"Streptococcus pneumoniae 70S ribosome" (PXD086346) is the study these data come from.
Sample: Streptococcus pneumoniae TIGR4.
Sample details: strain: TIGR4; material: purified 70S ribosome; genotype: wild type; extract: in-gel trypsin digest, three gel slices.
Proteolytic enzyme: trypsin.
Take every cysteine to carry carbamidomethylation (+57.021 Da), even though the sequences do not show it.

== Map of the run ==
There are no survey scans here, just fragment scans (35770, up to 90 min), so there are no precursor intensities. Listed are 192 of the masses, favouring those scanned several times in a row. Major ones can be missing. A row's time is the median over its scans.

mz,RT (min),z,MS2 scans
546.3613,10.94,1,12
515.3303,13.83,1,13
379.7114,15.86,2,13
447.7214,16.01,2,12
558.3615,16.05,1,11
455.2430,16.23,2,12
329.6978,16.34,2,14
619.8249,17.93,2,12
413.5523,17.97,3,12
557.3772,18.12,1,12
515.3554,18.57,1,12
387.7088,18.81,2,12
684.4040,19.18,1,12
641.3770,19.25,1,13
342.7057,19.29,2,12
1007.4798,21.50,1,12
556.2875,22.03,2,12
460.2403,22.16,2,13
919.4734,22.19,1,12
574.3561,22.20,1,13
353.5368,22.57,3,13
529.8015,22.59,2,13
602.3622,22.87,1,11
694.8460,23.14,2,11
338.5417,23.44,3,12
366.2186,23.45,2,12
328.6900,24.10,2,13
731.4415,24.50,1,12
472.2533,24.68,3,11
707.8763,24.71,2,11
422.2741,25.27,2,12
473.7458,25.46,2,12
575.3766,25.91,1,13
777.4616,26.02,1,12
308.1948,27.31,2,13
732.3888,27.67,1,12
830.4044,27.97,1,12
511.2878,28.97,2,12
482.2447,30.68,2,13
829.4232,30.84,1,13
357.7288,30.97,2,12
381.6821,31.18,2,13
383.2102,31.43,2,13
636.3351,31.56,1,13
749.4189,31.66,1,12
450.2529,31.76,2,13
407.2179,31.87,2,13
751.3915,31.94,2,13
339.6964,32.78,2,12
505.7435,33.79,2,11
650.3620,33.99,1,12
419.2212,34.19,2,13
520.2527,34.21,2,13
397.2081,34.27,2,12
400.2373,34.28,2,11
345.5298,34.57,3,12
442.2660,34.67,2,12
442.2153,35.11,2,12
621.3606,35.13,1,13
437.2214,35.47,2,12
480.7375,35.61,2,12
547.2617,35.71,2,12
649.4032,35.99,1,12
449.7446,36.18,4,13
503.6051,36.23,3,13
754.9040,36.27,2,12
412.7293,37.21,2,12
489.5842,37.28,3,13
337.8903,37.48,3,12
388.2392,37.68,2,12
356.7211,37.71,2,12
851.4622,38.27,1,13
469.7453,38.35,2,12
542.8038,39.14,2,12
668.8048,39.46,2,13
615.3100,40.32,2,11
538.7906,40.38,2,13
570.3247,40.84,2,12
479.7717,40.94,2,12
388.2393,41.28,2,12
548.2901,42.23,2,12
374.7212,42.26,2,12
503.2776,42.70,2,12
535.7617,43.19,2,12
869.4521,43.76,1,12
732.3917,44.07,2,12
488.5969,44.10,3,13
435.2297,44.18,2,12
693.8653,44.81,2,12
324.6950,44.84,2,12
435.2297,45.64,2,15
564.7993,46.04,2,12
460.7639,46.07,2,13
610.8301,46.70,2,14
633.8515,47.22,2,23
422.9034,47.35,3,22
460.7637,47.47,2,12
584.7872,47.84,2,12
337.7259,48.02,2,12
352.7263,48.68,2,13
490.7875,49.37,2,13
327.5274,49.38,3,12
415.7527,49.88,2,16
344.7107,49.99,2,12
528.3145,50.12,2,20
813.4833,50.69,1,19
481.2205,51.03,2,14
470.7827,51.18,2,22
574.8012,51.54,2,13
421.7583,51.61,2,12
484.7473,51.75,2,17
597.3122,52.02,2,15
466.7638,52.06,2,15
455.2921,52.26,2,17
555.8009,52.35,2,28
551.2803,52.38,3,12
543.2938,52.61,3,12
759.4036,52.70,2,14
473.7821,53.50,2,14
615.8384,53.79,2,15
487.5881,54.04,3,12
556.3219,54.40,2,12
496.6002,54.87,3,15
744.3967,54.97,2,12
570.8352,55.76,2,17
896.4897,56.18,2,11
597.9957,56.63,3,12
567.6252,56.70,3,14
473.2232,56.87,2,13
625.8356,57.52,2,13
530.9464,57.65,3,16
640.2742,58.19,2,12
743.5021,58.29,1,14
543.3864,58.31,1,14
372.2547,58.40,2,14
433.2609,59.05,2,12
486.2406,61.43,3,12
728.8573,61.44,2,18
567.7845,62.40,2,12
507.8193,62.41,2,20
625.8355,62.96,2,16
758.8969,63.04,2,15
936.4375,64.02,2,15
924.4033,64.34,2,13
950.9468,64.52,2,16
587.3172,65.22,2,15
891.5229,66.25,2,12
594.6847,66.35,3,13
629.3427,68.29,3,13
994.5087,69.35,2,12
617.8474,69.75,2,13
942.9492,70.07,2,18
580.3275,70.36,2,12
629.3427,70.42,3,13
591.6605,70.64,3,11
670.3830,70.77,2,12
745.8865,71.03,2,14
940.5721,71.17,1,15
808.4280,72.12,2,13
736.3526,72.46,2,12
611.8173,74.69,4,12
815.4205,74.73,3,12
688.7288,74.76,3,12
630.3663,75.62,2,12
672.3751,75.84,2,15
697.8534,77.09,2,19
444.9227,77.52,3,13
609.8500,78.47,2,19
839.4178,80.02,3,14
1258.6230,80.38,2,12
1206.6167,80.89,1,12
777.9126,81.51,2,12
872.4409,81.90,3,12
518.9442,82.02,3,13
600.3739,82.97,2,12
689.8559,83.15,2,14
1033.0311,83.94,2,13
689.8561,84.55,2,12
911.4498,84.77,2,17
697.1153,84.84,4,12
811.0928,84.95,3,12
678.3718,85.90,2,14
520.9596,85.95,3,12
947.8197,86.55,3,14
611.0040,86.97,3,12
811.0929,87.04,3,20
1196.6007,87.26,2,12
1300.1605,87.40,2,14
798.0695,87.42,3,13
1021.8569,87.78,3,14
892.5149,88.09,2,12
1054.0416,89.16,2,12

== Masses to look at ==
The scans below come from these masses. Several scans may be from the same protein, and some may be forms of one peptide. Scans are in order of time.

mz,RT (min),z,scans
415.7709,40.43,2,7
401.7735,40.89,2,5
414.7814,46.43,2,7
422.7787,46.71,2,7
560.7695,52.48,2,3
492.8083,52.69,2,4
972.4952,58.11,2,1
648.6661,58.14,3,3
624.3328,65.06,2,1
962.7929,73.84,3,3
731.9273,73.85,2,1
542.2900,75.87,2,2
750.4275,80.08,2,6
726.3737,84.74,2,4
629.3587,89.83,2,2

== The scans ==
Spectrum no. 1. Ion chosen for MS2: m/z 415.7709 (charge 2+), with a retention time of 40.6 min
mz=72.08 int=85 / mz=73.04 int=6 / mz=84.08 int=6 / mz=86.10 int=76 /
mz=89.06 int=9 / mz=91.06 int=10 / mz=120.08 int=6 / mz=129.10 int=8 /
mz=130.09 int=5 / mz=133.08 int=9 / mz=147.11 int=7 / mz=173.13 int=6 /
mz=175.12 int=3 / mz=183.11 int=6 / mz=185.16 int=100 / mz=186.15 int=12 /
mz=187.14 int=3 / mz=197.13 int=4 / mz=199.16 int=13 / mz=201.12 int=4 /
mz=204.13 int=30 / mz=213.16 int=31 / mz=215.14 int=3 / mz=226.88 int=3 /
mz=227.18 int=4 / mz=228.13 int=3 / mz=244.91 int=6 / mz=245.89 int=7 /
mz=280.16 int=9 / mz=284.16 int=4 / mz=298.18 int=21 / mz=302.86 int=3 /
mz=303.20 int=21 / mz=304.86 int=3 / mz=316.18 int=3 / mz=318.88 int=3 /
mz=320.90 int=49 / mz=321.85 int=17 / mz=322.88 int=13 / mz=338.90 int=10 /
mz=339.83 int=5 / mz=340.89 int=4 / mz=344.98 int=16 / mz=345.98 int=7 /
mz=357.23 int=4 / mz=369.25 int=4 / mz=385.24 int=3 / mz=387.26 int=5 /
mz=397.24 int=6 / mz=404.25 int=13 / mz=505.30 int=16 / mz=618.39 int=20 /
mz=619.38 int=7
Sequence: VLLTTVGK (confidence 99%)
From: DNA-directed RNA polymerase subunit beta' (rpoC, Q97NQ8)
Explained peaks: {"72.08": "immonium V", "84.08": "immonium K-17", "86.10": "immonium L/I", "129.10": "y1-18", "130.09": "y1-17", "147.11": "y1", "173.13": "int. TV-28", "183.11": "int. TV-18", "187.14": "int. LT-28", "197.13": "int. LT-18", "201.12": "int. TV", "204.13": "y2", "213.16": "b2", "215.14": "int. LT", "227.18": "int. LL", "303.20": "y3", "357.23": "y7-18^2", "404.25": "y4", "505.30": "y5"}

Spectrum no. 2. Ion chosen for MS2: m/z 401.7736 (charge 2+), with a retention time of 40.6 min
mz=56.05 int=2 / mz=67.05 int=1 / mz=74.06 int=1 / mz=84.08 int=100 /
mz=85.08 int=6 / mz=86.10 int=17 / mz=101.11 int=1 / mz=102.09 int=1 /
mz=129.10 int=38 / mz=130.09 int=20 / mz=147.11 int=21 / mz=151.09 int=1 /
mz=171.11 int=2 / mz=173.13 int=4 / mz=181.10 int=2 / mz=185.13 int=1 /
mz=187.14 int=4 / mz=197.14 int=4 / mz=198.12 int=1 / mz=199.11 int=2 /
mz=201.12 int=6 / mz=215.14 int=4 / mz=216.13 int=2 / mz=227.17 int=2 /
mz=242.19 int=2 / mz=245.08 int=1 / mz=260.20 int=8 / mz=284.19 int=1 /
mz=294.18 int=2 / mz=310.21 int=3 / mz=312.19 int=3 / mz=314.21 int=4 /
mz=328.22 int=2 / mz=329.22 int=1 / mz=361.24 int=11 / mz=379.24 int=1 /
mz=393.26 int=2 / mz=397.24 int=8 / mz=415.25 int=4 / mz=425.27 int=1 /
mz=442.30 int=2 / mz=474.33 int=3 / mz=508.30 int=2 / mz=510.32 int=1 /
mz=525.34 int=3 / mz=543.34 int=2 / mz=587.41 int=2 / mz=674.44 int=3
Sequence: KSLITIK (confidence 99%)
From: Large ribosomal subunit protein uL3 (rplC, Q97SV5)
Explained peaks: {"74.06": "immonium T", "84.08": "immonium K-17", "86.10": "immonium L/I", "101.11": "a1", "129.10": "y1-18", "130.09": "y1-17", "147.11": "y1", "198.12": "b2-18", "216.13": "b2", "242.19": "y2-18", "260.20": "y2", "312.19": "b3-17", "314.21": "int. SLI", "328.22": "int. LIT", "329.22": "b3", "361.24": "y3", "393.26": "precursor-17^2", "415.25": "int. SLIT", "425.27": "b4-17", "442.30": "b4", "474.33": "y4", "525.34": "b5-18", "543.34": "b5", "587.41": "y5", "674.44": "y6"}

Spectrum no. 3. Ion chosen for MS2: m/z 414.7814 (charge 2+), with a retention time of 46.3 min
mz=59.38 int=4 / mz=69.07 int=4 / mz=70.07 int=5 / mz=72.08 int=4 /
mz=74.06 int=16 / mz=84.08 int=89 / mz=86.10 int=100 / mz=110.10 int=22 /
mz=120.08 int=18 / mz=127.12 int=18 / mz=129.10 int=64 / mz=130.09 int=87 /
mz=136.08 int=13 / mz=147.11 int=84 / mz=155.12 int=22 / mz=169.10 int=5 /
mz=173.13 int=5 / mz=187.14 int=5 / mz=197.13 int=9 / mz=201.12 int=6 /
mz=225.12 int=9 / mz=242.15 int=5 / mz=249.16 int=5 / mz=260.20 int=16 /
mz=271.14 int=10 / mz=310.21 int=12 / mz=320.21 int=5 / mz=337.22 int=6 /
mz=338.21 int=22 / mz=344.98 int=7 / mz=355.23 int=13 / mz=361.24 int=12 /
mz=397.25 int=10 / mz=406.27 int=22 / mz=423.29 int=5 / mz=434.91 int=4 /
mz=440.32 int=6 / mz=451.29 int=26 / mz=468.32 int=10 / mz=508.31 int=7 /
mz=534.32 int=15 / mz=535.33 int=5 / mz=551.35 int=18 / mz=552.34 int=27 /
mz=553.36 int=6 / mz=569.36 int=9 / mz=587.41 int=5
Relative to scan 2, this peptide measures about 26.02 Da heavier. Shared peaks include that scan's y1, y2, y3 and y5. Moved by the same mass: that scan's b2 to 242.15, b3 to 355.23, b4 to 468.32, b5 to 569.36.
Sequence: [Delta:H(2)C(2)]-KSLITIK (confidence 90%)
From: Large ribosomal subunit protein uL3 (rplC, Q97SV5)
Explained peaks: {"74.06": "immonium T", "84.08": "immonium K-17", "86.10": "immonium L/I", "127.12": "a1", "129.10": "y1-18", "130.09": "y1-17", "147.11": "y1", "155.12": "b1", "201.12": "int. SL", "225.12": "b2-17", "242.15": "b2", "260.20": "y2", "337.22": "b3-18", "338.21": "b3-17", "355.23": "b3", "361.24": "y3", "406.27": "precursor-17^2", "440.32": "a4", "451.29": "b4-17", "468.32": "b4", "551.35": "b5-18", "552.34": "b5-17", "569.36": "b5", "587.41": "y5"}

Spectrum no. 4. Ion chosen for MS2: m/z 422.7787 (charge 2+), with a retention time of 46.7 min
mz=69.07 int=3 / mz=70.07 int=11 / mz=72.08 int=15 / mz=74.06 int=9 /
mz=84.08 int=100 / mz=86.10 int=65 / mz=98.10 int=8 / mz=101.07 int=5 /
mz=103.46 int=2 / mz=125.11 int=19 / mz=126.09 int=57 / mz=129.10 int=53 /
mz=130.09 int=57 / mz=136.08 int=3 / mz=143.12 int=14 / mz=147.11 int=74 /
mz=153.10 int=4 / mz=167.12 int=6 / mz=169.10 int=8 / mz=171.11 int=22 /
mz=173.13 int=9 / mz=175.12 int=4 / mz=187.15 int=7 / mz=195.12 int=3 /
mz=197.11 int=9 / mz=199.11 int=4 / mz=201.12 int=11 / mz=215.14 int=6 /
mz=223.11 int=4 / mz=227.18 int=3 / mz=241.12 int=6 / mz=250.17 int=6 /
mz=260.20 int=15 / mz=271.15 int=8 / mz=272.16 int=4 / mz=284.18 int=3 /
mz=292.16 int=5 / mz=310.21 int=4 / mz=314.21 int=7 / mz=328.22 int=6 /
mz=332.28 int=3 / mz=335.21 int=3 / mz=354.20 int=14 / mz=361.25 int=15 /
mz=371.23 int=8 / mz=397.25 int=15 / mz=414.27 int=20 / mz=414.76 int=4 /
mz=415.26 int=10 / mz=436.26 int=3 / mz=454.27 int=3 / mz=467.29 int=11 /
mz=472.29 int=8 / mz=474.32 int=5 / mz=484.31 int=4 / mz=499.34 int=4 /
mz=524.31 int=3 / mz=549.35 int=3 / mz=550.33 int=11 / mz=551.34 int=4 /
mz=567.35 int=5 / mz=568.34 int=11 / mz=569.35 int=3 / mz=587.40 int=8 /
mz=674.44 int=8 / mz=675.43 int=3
Against scan 2, the neutral mass is about 42.01 Da heavier. Recurring here: scan 2's y1, y2, y3, y4, y5 and y6. Moved by the same mass: scan 2's b3 to 371.23, b4 to 484.31.
Sequence: [Acetyl]-KSLITIK (confidence 90%)
From: Large ribosomal subunit protein uL3 (rplC, Q97SV5)
Explained peaks: {"74.06": "immonium T", "84.08": "immonium K-17", "86.10": "immonium L/I", "129.10": "y1-18", "130.09": "y1-17", "143.12": "a1", "147.11": "y1", "171.11": "b1", "173.13": "int. SL-28", "187.15": "int. IT-28", "201.12": "int. SL", "215.14": "int. IT", "227.18": "int. LI", "241.12": "b2-17", "260.20": "y2", "284.18": "b5-18^2", "310.21": "int. LIT-18", "314.21": "int. SLI", "328.22": "int. LIT", "354.20": "b3-17", "361.25": "y3", "371.23": "b3", "414.27": "precursor-17^2", "467.29": "b4-17", "474.32": "y4", "484.31": "b4", "567.35": "b5-18", "568.34": "b5-17", "587.40": "y5", "674.44": "y6"}

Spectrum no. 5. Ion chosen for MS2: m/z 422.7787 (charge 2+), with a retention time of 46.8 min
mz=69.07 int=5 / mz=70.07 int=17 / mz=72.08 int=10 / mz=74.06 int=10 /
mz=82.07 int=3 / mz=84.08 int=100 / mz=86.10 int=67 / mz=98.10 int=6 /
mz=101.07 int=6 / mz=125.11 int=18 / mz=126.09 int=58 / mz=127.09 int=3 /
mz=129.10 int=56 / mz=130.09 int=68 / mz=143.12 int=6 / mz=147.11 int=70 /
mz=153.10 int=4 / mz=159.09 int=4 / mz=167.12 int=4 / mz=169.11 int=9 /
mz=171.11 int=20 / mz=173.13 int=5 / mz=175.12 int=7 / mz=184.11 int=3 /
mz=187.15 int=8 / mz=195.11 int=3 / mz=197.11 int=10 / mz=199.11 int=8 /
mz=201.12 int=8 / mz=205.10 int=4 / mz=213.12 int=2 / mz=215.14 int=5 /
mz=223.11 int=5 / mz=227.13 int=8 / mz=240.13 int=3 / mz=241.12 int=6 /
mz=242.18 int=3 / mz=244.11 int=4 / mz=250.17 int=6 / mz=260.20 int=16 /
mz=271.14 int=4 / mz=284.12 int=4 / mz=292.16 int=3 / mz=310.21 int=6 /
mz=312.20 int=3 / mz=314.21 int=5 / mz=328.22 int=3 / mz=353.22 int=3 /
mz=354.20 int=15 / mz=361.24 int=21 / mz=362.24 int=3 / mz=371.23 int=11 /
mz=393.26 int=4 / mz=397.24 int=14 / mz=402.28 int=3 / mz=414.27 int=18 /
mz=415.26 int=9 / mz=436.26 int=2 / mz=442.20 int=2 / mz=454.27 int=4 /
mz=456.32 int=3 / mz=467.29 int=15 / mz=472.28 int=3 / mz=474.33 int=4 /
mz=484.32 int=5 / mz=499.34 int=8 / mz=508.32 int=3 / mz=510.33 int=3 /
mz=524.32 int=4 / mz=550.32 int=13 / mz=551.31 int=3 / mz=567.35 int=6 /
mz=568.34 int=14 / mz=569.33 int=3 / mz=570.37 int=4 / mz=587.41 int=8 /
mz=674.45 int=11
The same precursor as scan 4 and at about the same time. Shared peaks include that scan's b1, b3, b4, y1, y2, y3, y4 and y5.
Sequence: [Acetyl]-KSLITIK (confidence 90%)
From: Large ribosomal subunit protein uL3 (rplC, Q97SV5)
Explained peaks: {"74.06": "immonium T", "84.08": "immonium K-17", "86.10": "immonium L/I", "129.10": "y1-18", "130.09": "y1-17", "143.12": "a1", "147.11": "y1", "171.11": "b1", "173.13": "int. SL-28", "187.15": "int. IT-28", "201.12": "int. SL", "215.14": "int. IT", "240.13": "b2-18", "241.12": "b2-17", "242.18": "y2-18", "260.20": "y2", "314.21": "int. SLI", "328.22": "int. LIT", "353.22": "b3-18", "354.20": "b3-17", "361.24": "y3", "371.23": "b3", "414.27": "precursor-17^2", "456.32": "y4-18", "467.29": "b4-17", "474.33": "y4", "484.32": "b4", "567.35": "b5-18", "568.34": "b5-17", "587.41": "y5"}

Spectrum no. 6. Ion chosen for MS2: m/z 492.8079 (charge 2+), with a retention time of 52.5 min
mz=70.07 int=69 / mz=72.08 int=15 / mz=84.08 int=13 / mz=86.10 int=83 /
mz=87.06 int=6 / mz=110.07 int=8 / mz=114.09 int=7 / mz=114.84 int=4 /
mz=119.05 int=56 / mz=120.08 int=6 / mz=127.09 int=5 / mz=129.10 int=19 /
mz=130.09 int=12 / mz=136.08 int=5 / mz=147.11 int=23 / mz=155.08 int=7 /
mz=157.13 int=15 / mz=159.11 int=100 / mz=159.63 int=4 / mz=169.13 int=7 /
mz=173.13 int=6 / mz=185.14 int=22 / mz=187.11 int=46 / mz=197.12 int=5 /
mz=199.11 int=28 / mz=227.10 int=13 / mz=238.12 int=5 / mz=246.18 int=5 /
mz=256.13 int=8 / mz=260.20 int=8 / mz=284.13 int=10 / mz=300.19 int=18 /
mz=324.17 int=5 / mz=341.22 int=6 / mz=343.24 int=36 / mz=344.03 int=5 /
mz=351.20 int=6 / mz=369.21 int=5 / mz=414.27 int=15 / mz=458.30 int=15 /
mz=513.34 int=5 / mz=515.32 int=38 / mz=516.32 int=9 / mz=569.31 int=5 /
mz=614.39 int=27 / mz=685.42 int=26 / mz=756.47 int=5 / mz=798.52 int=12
Sequence: SVIAVGPTLK (confidence 99%)
From: DNA-directed RNA polymerase subunit beta' (rpoC, Q97NQ8)
Explained peaks: {"70.07": "immonium P", "72.08": "immonium V", "84.08": "immonium K-17", "86.10": "immonium L/I", "127.09": "int. GP-28", "129.10": "y1-18", "130.09": "y1-17", "147.11": "y1", "155.08": "int. GP", "159.11": "a2", "187.11": "b2", "199.11": "int. PT", "256.13": "int. GPT", "260.20": "y2", "300.19": "b3", "341.22": "int. IAVG", "343.24": "y3-18", "458.30": "y4", "515.32": "y5", "614.39": "y6", "685.42": "y7", "798.52": "y8"}

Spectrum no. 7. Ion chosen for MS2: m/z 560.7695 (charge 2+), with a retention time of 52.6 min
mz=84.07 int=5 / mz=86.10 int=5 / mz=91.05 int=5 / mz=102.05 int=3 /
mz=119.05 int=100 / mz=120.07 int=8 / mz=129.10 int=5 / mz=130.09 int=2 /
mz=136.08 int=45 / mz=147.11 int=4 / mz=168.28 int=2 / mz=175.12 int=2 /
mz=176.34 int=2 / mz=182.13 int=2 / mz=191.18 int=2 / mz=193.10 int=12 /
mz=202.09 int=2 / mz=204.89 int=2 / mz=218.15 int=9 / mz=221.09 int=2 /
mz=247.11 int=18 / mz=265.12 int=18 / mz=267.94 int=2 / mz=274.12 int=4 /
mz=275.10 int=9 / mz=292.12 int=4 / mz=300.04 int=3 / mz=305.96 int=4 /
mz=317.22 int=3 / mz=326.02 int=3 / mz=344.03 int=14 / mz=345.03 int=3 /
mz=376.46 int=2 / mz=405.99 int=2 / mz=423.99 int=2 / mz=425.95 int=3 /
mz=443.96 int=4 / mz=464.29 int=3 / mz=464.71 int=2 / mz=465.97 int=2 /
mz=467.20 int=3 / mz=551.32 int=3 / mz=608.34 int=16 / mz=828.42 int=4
Sequence: EYGYGSFVAK (confidence 99%)
From: DNA-directed RNA polymerase subunit beta' (rpoC, Q97NQ8)
Explained peaks: {"102.05": "a1", "129.10": "y1-18", "130.09": "y1-17", "136.08": "immonium Y", "147.11": "y1", "218.15": "y2", "265.12": "a2", "275.10": "b2-18", "317.22": "y3", "464.29": "y4", "551.32": "y5", "608.34": "y6", "828.42": "y8"}

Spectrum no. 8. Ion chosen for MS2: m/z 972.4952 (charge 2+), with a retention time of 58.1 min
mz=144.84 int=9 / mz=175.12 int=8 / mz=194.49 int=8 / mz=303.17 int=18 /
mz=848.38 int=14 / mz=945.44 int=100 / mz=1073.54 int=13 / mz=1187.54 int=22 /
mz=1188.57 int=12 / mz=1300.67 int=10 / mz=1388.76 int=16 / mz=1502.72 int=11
Sequence: VGIATDSLNKPWTEEQR (confidence 90%)
From: DNA-directed RNA polymerase subunit beta' (rpoC, Q97NQ8)
Explained peaks: {"175.12": "y1", "303.17": "y2", "848.38": "y6", "945.44": "y7", "1073.54": "y8", "1300.67": "y10", "1502.72": "y12"}

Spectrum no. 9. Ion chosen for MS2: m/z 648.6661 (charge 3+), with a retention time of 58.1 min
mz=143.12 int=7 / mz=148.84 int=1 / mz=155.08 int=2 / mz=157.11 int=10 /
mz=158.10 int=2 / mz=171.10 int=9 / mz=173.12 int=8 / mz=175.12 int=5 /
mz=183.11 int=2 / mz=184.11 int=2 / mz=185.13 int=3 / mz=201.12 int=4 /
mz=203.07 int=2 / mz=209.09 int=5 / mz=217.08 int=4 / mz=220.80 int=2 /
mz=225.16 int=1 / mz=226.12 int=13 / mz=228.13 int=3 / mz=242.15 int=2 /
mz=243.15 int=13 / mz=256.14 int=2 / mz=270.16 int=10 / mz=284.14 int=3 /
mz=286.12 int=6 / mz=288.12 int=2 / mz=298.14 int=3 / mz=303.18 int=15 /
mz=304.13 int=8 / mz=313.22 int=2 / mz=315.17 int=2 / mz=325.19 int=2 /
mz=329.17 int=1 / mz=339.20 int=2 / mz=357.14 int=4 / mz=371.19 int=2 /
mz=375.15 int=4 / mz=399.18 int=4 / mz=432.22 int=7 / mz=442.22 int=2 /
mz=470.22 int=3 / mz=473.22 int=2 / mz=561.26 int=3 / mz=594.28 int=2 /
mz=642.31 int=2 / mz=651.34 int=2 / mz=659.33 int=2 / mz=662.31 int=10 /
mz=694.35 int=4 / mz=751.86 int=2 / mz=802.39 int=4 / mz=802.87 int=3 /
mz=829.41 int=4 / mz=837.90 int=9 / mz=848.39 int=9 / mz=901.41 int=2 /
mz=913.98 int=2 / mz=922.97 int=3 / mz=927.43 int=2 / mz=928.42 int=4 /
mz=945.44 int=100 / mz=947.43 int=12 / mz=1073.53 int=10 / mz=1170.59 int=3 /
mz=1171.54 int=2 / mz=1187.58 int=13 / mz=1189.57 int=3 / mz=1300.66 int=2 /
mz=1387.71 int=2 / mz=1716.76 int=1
The same neutral mass as scan 8, at another charge and at about the same time. The peaks in common include scan 8's y1, y2, y6, y7, y8 and y10.
Sequence: VGIATDSLNKPWTEEQR (confidence 99%)
From: DNA-directed RNA polymerase subunit beta' (rpoC, Q97NQ8)
Explained peaks: {"157.11": "y1-18", "175.12": "y1", "183.11": "int. SL-18", "185.13": "int. IA", "201.12": "int. SL", "203.07": "int. DS", "217.08": "int. TD", "228.13": "int. LN", "242.15": "int. GIA", "243.15": "int. NK", "256.14": "int. PW-28", "284.14": "int. PW", "288.12": "int. ATD", "303.18": "y2", "315.17": "int. SLN", "375.15": "int. ATDS", "432.22": "y3", "473.22": "y7^2", "561.26": "y4", "642.31": "y10-17^2", "662.31": "y5", "694.35": "y11^2", "751.86": "y12^2", "802.39": "y13^2", "837.90": "y14^2", "848.39": "y6", "922.97": "y16^2", "927.43": "y7-18", "928.42": "y7-17", "945.44": "y7", "1073.53": "y8", "1187.58": "y9", "1300.66": "y10", "1387.71": "y11"}

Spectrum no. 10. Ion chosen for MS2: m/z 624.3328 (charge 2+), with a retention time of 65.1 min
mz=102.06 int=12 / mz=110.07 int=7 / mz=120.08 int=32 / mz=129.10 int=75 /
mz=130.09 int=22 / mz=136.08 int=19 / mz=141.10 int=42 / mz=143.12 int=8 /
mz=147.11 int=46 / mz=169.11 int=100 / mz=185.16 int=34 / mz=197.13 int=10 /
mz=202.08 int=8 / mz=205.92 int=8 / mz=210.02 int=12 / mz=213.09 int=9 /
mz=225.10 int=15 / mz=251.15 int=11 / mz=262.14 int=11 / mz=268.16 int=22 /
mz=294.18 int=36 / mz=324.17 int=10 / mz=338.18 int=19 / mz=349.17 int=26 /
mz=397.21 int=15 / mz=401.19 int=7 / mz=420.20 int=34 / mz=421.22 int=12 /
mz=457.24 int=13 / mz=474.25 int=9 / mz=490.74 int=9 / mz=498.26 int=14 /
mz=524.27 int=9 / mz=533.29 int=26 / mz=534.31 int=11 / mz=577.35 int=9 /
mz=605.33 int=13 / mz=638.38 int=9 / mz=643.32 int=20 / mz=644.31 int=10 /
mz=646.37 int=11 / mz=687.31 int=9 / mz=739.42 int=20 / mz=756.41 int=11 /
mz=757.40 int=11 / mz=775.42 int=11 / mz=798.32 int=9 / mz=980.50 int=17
Sequence: APVSHIWYFK (confidence 99%)
From: DNA-directed RNA polymerase subunit beta' (rpoC, Q97NQ8)
Explained peaks: {"110.07": "immonium H", "120.08": "immonium F", "129.10": "y1-18", "130.09": "y1-17", "136.08": "immonium Y", "141.10": "a2", "147.11": "y1", "268.16": "b3", "294.18": "y2", "338.18": "int. SHI", "421.22": "int. PVSH", "457.24": "y3", "474.25": "b5-18", "490.74": "y7^2", "643.32": "y4", "756.41": "y5", "980.50": "y7"}
Probable co-eluting peptide: KLPAVETLGSTEIIASDK (3+, m/z 624.68): y2 262.14, y3 349.17, y4 420.20, y5 533.29, b6 638.38, y6 646.37, y7 775.42

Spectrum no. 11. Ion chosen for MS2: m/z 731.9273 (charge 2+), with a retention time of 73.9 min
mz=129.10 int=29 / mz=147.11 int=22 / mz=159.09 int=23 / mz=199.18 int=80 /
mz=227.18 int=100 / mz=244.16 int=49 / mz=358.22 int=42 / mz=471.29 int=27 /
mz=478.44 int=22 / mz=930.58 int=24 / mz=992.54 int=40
Sequence: ILMLAAEHILNPK (confidence 90%)
From: DNA-directed RNA polymerase subunit beta' (rpoC, Q97NQ8)
Explained peaks: {"129.10": "y1-18", "147.11": "y1", "199.18": "a2", "227.18": "b2", "244.16": "y2", "358.22": "b3", "471.29": "b4", "992.54": "y9"}

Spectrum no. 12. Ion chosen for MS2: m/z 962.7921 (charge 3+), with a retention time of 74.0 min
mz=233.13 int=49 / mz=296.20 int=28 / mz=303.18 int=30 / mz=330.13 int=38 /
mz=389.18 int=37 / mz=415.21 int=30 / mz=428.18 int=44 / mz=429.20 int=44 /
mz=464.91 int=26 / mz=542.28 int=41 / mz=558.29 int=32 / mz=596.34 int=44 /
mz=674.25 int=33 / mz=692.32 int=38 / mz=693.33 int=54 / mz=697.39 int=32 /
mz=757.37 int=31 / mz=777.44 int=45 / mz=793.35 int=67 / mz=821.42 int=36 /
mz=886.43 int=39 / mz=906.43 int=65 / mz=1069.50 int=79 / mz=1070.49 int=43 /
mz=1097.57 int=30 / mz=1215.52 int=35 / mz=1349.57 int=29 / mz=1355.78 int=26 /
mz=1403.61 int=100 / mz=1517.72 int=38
Sequence: DGKPVVTPSQDM[Oxidation]VLGNYYLTMEEAGR (confidence 90%)
From: DNA-directed RNA polymerase subunit beta' (rpoC, Q97NQ8)
Explained peaks: {"296.20": "int. PVV", "303.18": "y3", "596.34": "b6", "697.39": "b7", "793.35": "y7", "906.43": "y8", "1069.50": "y9", "1215.52": "y10-17", "1403.61": "y12"}

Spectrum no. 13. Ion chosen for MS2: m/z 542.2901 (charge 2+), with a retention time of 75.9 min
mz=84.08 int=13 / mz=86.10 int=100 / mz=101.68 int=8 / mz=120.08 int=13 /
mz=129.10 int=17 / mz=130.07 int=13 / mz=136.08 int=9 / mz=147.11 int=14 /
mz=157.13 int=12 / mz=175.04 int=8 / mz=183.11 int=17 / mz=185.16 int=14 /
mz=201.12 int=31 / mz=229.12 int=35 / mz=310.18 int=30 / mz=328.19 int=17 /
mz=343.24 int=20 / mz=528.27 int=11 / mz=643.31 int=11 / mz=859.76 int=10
Sequence: LDVLDAFYK (confidence 99%)
From: DNA-directed RNA polymerase subunit beta' (rpoC, Q97NQ8)
Explained peaks: {"84.08": "immonium K-17", "86.10": "immonium L/I", "120.08": "immonium F", "129.10": "y1-18", "136.08": "immonium Y", "147.11": "y1", "201.12": "a2", "229.12": "b2", "310.18": "y2", "328.19": "b3", "528.27": "y4", "643.31": "y5"}

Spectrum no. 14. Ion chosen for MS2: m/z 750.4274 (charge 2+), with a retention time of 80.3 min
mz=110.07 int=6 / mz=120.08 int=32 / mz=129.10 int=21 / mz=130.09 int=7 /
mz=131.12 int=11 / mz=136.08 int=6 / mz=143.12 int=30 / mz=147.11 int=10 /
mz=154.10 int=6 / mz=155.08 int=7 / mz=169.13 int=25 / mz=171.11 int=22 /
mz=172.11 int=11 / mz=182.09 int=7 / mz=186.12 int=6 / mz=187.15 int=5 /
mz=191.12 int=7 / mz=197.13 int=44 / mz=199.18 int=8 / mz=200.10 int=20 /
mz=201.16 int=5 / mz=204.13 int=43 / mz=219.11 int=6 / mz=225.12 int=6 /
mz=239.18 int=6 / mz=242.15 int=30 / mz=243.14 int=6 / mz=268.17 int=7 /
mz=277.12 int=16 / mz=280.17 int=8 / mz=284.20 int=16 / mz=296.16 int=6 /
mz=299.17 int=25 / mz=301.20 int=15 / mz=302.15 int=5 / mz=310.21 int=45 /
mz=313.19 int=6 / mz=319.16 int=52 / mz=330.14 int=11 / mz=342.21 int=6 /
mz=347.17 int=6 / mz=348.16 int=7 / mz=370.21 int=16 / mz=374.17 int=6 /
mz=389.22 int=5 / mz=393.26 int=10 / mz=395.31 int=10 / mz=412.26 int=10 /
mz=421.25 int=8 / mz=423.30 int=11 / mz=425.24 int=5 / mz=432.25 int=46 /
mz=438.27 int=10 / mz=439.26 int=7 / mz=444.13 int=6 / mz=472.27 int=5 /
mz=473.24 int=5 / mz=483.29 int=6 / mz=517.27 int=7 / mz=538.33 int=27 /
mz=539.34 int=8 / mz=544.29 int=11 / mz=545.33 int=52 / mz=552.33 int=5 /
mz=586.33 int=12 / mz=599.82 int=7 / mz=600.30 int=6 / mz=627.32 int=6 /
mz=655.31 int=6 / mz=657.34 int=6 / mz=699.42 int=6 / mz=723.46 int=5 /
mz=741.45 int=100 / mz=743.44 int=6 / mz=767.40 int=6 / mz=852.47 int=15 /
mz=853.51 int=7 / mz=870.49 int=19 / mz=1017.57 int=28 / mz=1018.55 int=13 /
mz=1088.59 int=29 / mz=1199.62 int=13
Sequence: LGIQAFEPVLIDGK (confidence 99%)
From: DNA-directed RNA polymerase subunit beta' (rpoC, Q97NQ8)
Explained peaks: {"120.08": "immonium F", "129.10": "y1-18", "130.09": "y1-17", "143.12": "a2", "147.11": "y1", "169.13": "int. PV-28", "171.11": "b2", "172.11": "int. QA-28", "186.12": "y2-18", "191.12": "int. AF-28", "197.13": "int. PV", "200.10": "int. QA", "204.13": "y2", "219.11": "int. AF", "242.15": "int. IQ", "277.12": "int. FE", "284.20": "b3", "299.17": "int. GIQ", "310.21": "int. PVL", "313.19": "int. IQA", "319.16": "y3", "370.21": "int. GIQA", "374.17": "int. FEP", "412.26": "b4", "423.30": "int. PVLI", "432.25": "y4", "483.29": "b5", "545.33": "y5", "599.82": "y11-18^2", "741.45": "y7", "852.47": "y8-18", "870.49": "y8", "1017.57": "y9", "1088.59": "y10", "1199.62": "y11-17"}

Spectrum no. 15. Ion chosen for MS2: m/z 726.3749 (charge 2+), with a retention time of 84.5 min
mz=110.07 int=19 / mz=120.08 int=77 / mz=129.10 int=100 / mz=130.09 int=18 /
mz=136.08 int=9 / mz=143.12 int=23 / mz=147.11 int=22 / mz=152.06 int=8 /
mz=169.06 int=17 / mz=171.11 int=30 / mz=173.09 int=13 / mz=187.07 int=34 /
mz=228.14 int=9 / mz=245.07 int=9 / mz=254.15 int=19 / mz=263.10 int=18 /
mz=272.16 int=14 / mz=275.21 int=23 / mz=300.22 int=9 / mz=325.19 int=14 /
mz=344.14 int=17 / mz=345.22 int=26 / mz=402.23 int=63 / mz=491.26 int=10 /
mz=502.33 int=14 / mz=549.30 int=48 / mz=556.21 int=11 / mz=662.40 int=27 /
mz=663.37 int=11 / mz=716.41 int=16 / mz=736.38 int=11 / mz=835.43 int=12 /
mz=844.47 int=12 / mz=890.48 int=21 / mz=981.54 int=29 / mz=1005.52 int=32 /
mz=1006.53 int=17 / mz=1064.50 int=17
Sequence: EGLFDEVIFGPTK (confidence 99%)
From: DNA-directed RNA polymerase subunit beta' (rpoC, Q97NQ8)
Explained peaks: {"120.08": "immonium F", "129.10": "y1-18", "130.09": "y1-17", "143.12": "int. GL-28", "147.11": "y1", "169.06": "b2-18", "171.11": "int. GL", "187.07": "b2", "263.10": "int. FD", "272.16": "a3", "344.14": "int. DEV", "345.22": "y3", "402.23": "y4", "549.30": "y5", "662.40": "y6", "1005.52": "y9"}

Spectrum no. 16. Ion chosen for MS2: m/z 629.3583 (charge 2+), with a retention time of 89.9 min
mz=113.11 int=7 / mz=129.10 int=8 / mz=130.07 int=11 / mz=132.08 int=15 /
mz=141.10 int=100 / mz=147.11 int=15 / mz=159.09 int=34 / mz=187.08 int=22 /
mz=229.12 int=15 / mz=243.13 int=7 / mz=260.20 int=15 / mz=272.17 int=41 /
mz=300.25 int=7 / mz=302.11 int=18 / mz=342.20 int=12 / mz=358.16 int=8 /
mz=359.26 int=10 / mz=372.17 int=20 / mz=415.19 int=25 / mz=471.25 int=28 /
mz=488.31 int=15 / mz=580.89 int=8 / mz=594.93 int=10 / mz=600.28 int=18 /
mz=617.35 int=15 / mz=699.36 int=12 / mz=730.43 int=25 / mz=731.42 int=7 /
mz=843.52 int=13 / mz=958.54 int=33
Sequence: IWDILEEVIK (confidence 99%)
From: DNA-directed RNA polymerase subunit beta' (rpoC, Q97NQ8)
Explained peaks: {"129.10": "y1-18", "147.11": "y1", "159.09": "immonium W", "229.12": "int. DI", "243.13": "int. LE", "260.20": "y2", "272.17": "a2", "302.11": "int. WD", "342.20": "int. DIL", "358.16": "int. EEV", "359.26": "y3", "415.19": "b3", "471.25": "int. DILE", "488.31": "y4", "617.35": "y5", "730.43": "y6", "843.52": "y7", "958.54": "y8"}

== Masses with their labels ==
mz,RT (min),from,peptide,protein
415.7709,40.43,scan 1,VLLTTVGK,rpoC
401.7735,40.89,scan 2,KSLITIK,rplC
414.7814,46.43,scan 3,[Delta:H(2)C(2)]-KSLITIK,rplC
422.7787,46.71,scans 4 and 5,[Acetyl]-KSLITIK,rplC
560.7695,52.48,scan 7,EYGYGSFVAK,rpoC
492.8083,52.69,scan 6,SVIAVGPTLK,rpoC
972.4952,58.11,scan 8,VGIATDSLNKPWTEEQR,rpoC
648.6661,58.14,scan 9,VGIATDSLNKPWTEEQR,rpoC
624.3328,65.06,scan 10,APVSHIWYFK,rpoC
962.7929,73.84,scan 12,DGKPVVTPSQDM[Oxidation]VLGNYYLTMEEAGR,rpoC
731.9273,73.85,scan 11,ILMLAAEHILNPK,rpoC
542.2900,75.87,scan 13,LDVLDAFYK,rpoC
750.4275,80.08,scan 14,LGIQAFEPVLIDGK,rpoC
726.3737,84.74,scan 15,EGLFDEVIFGPTK,rpoC
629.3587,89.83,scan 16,IWDILEEVIK,rpoC

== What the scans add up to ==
- Scans 1, 6, 7, 8, 9, 10, 11, 12, 13, 14, 15 and 16: 11 peptides of DNA-directed RNA polymerase subunit beta' (rpoC, Q97NQ8). These scans cover residues 44-56, 99-108, 161-170, 211-219, 343-352, 398-407, 422-435, 472-510, 538-554 and 557-564 of its 1225 residues.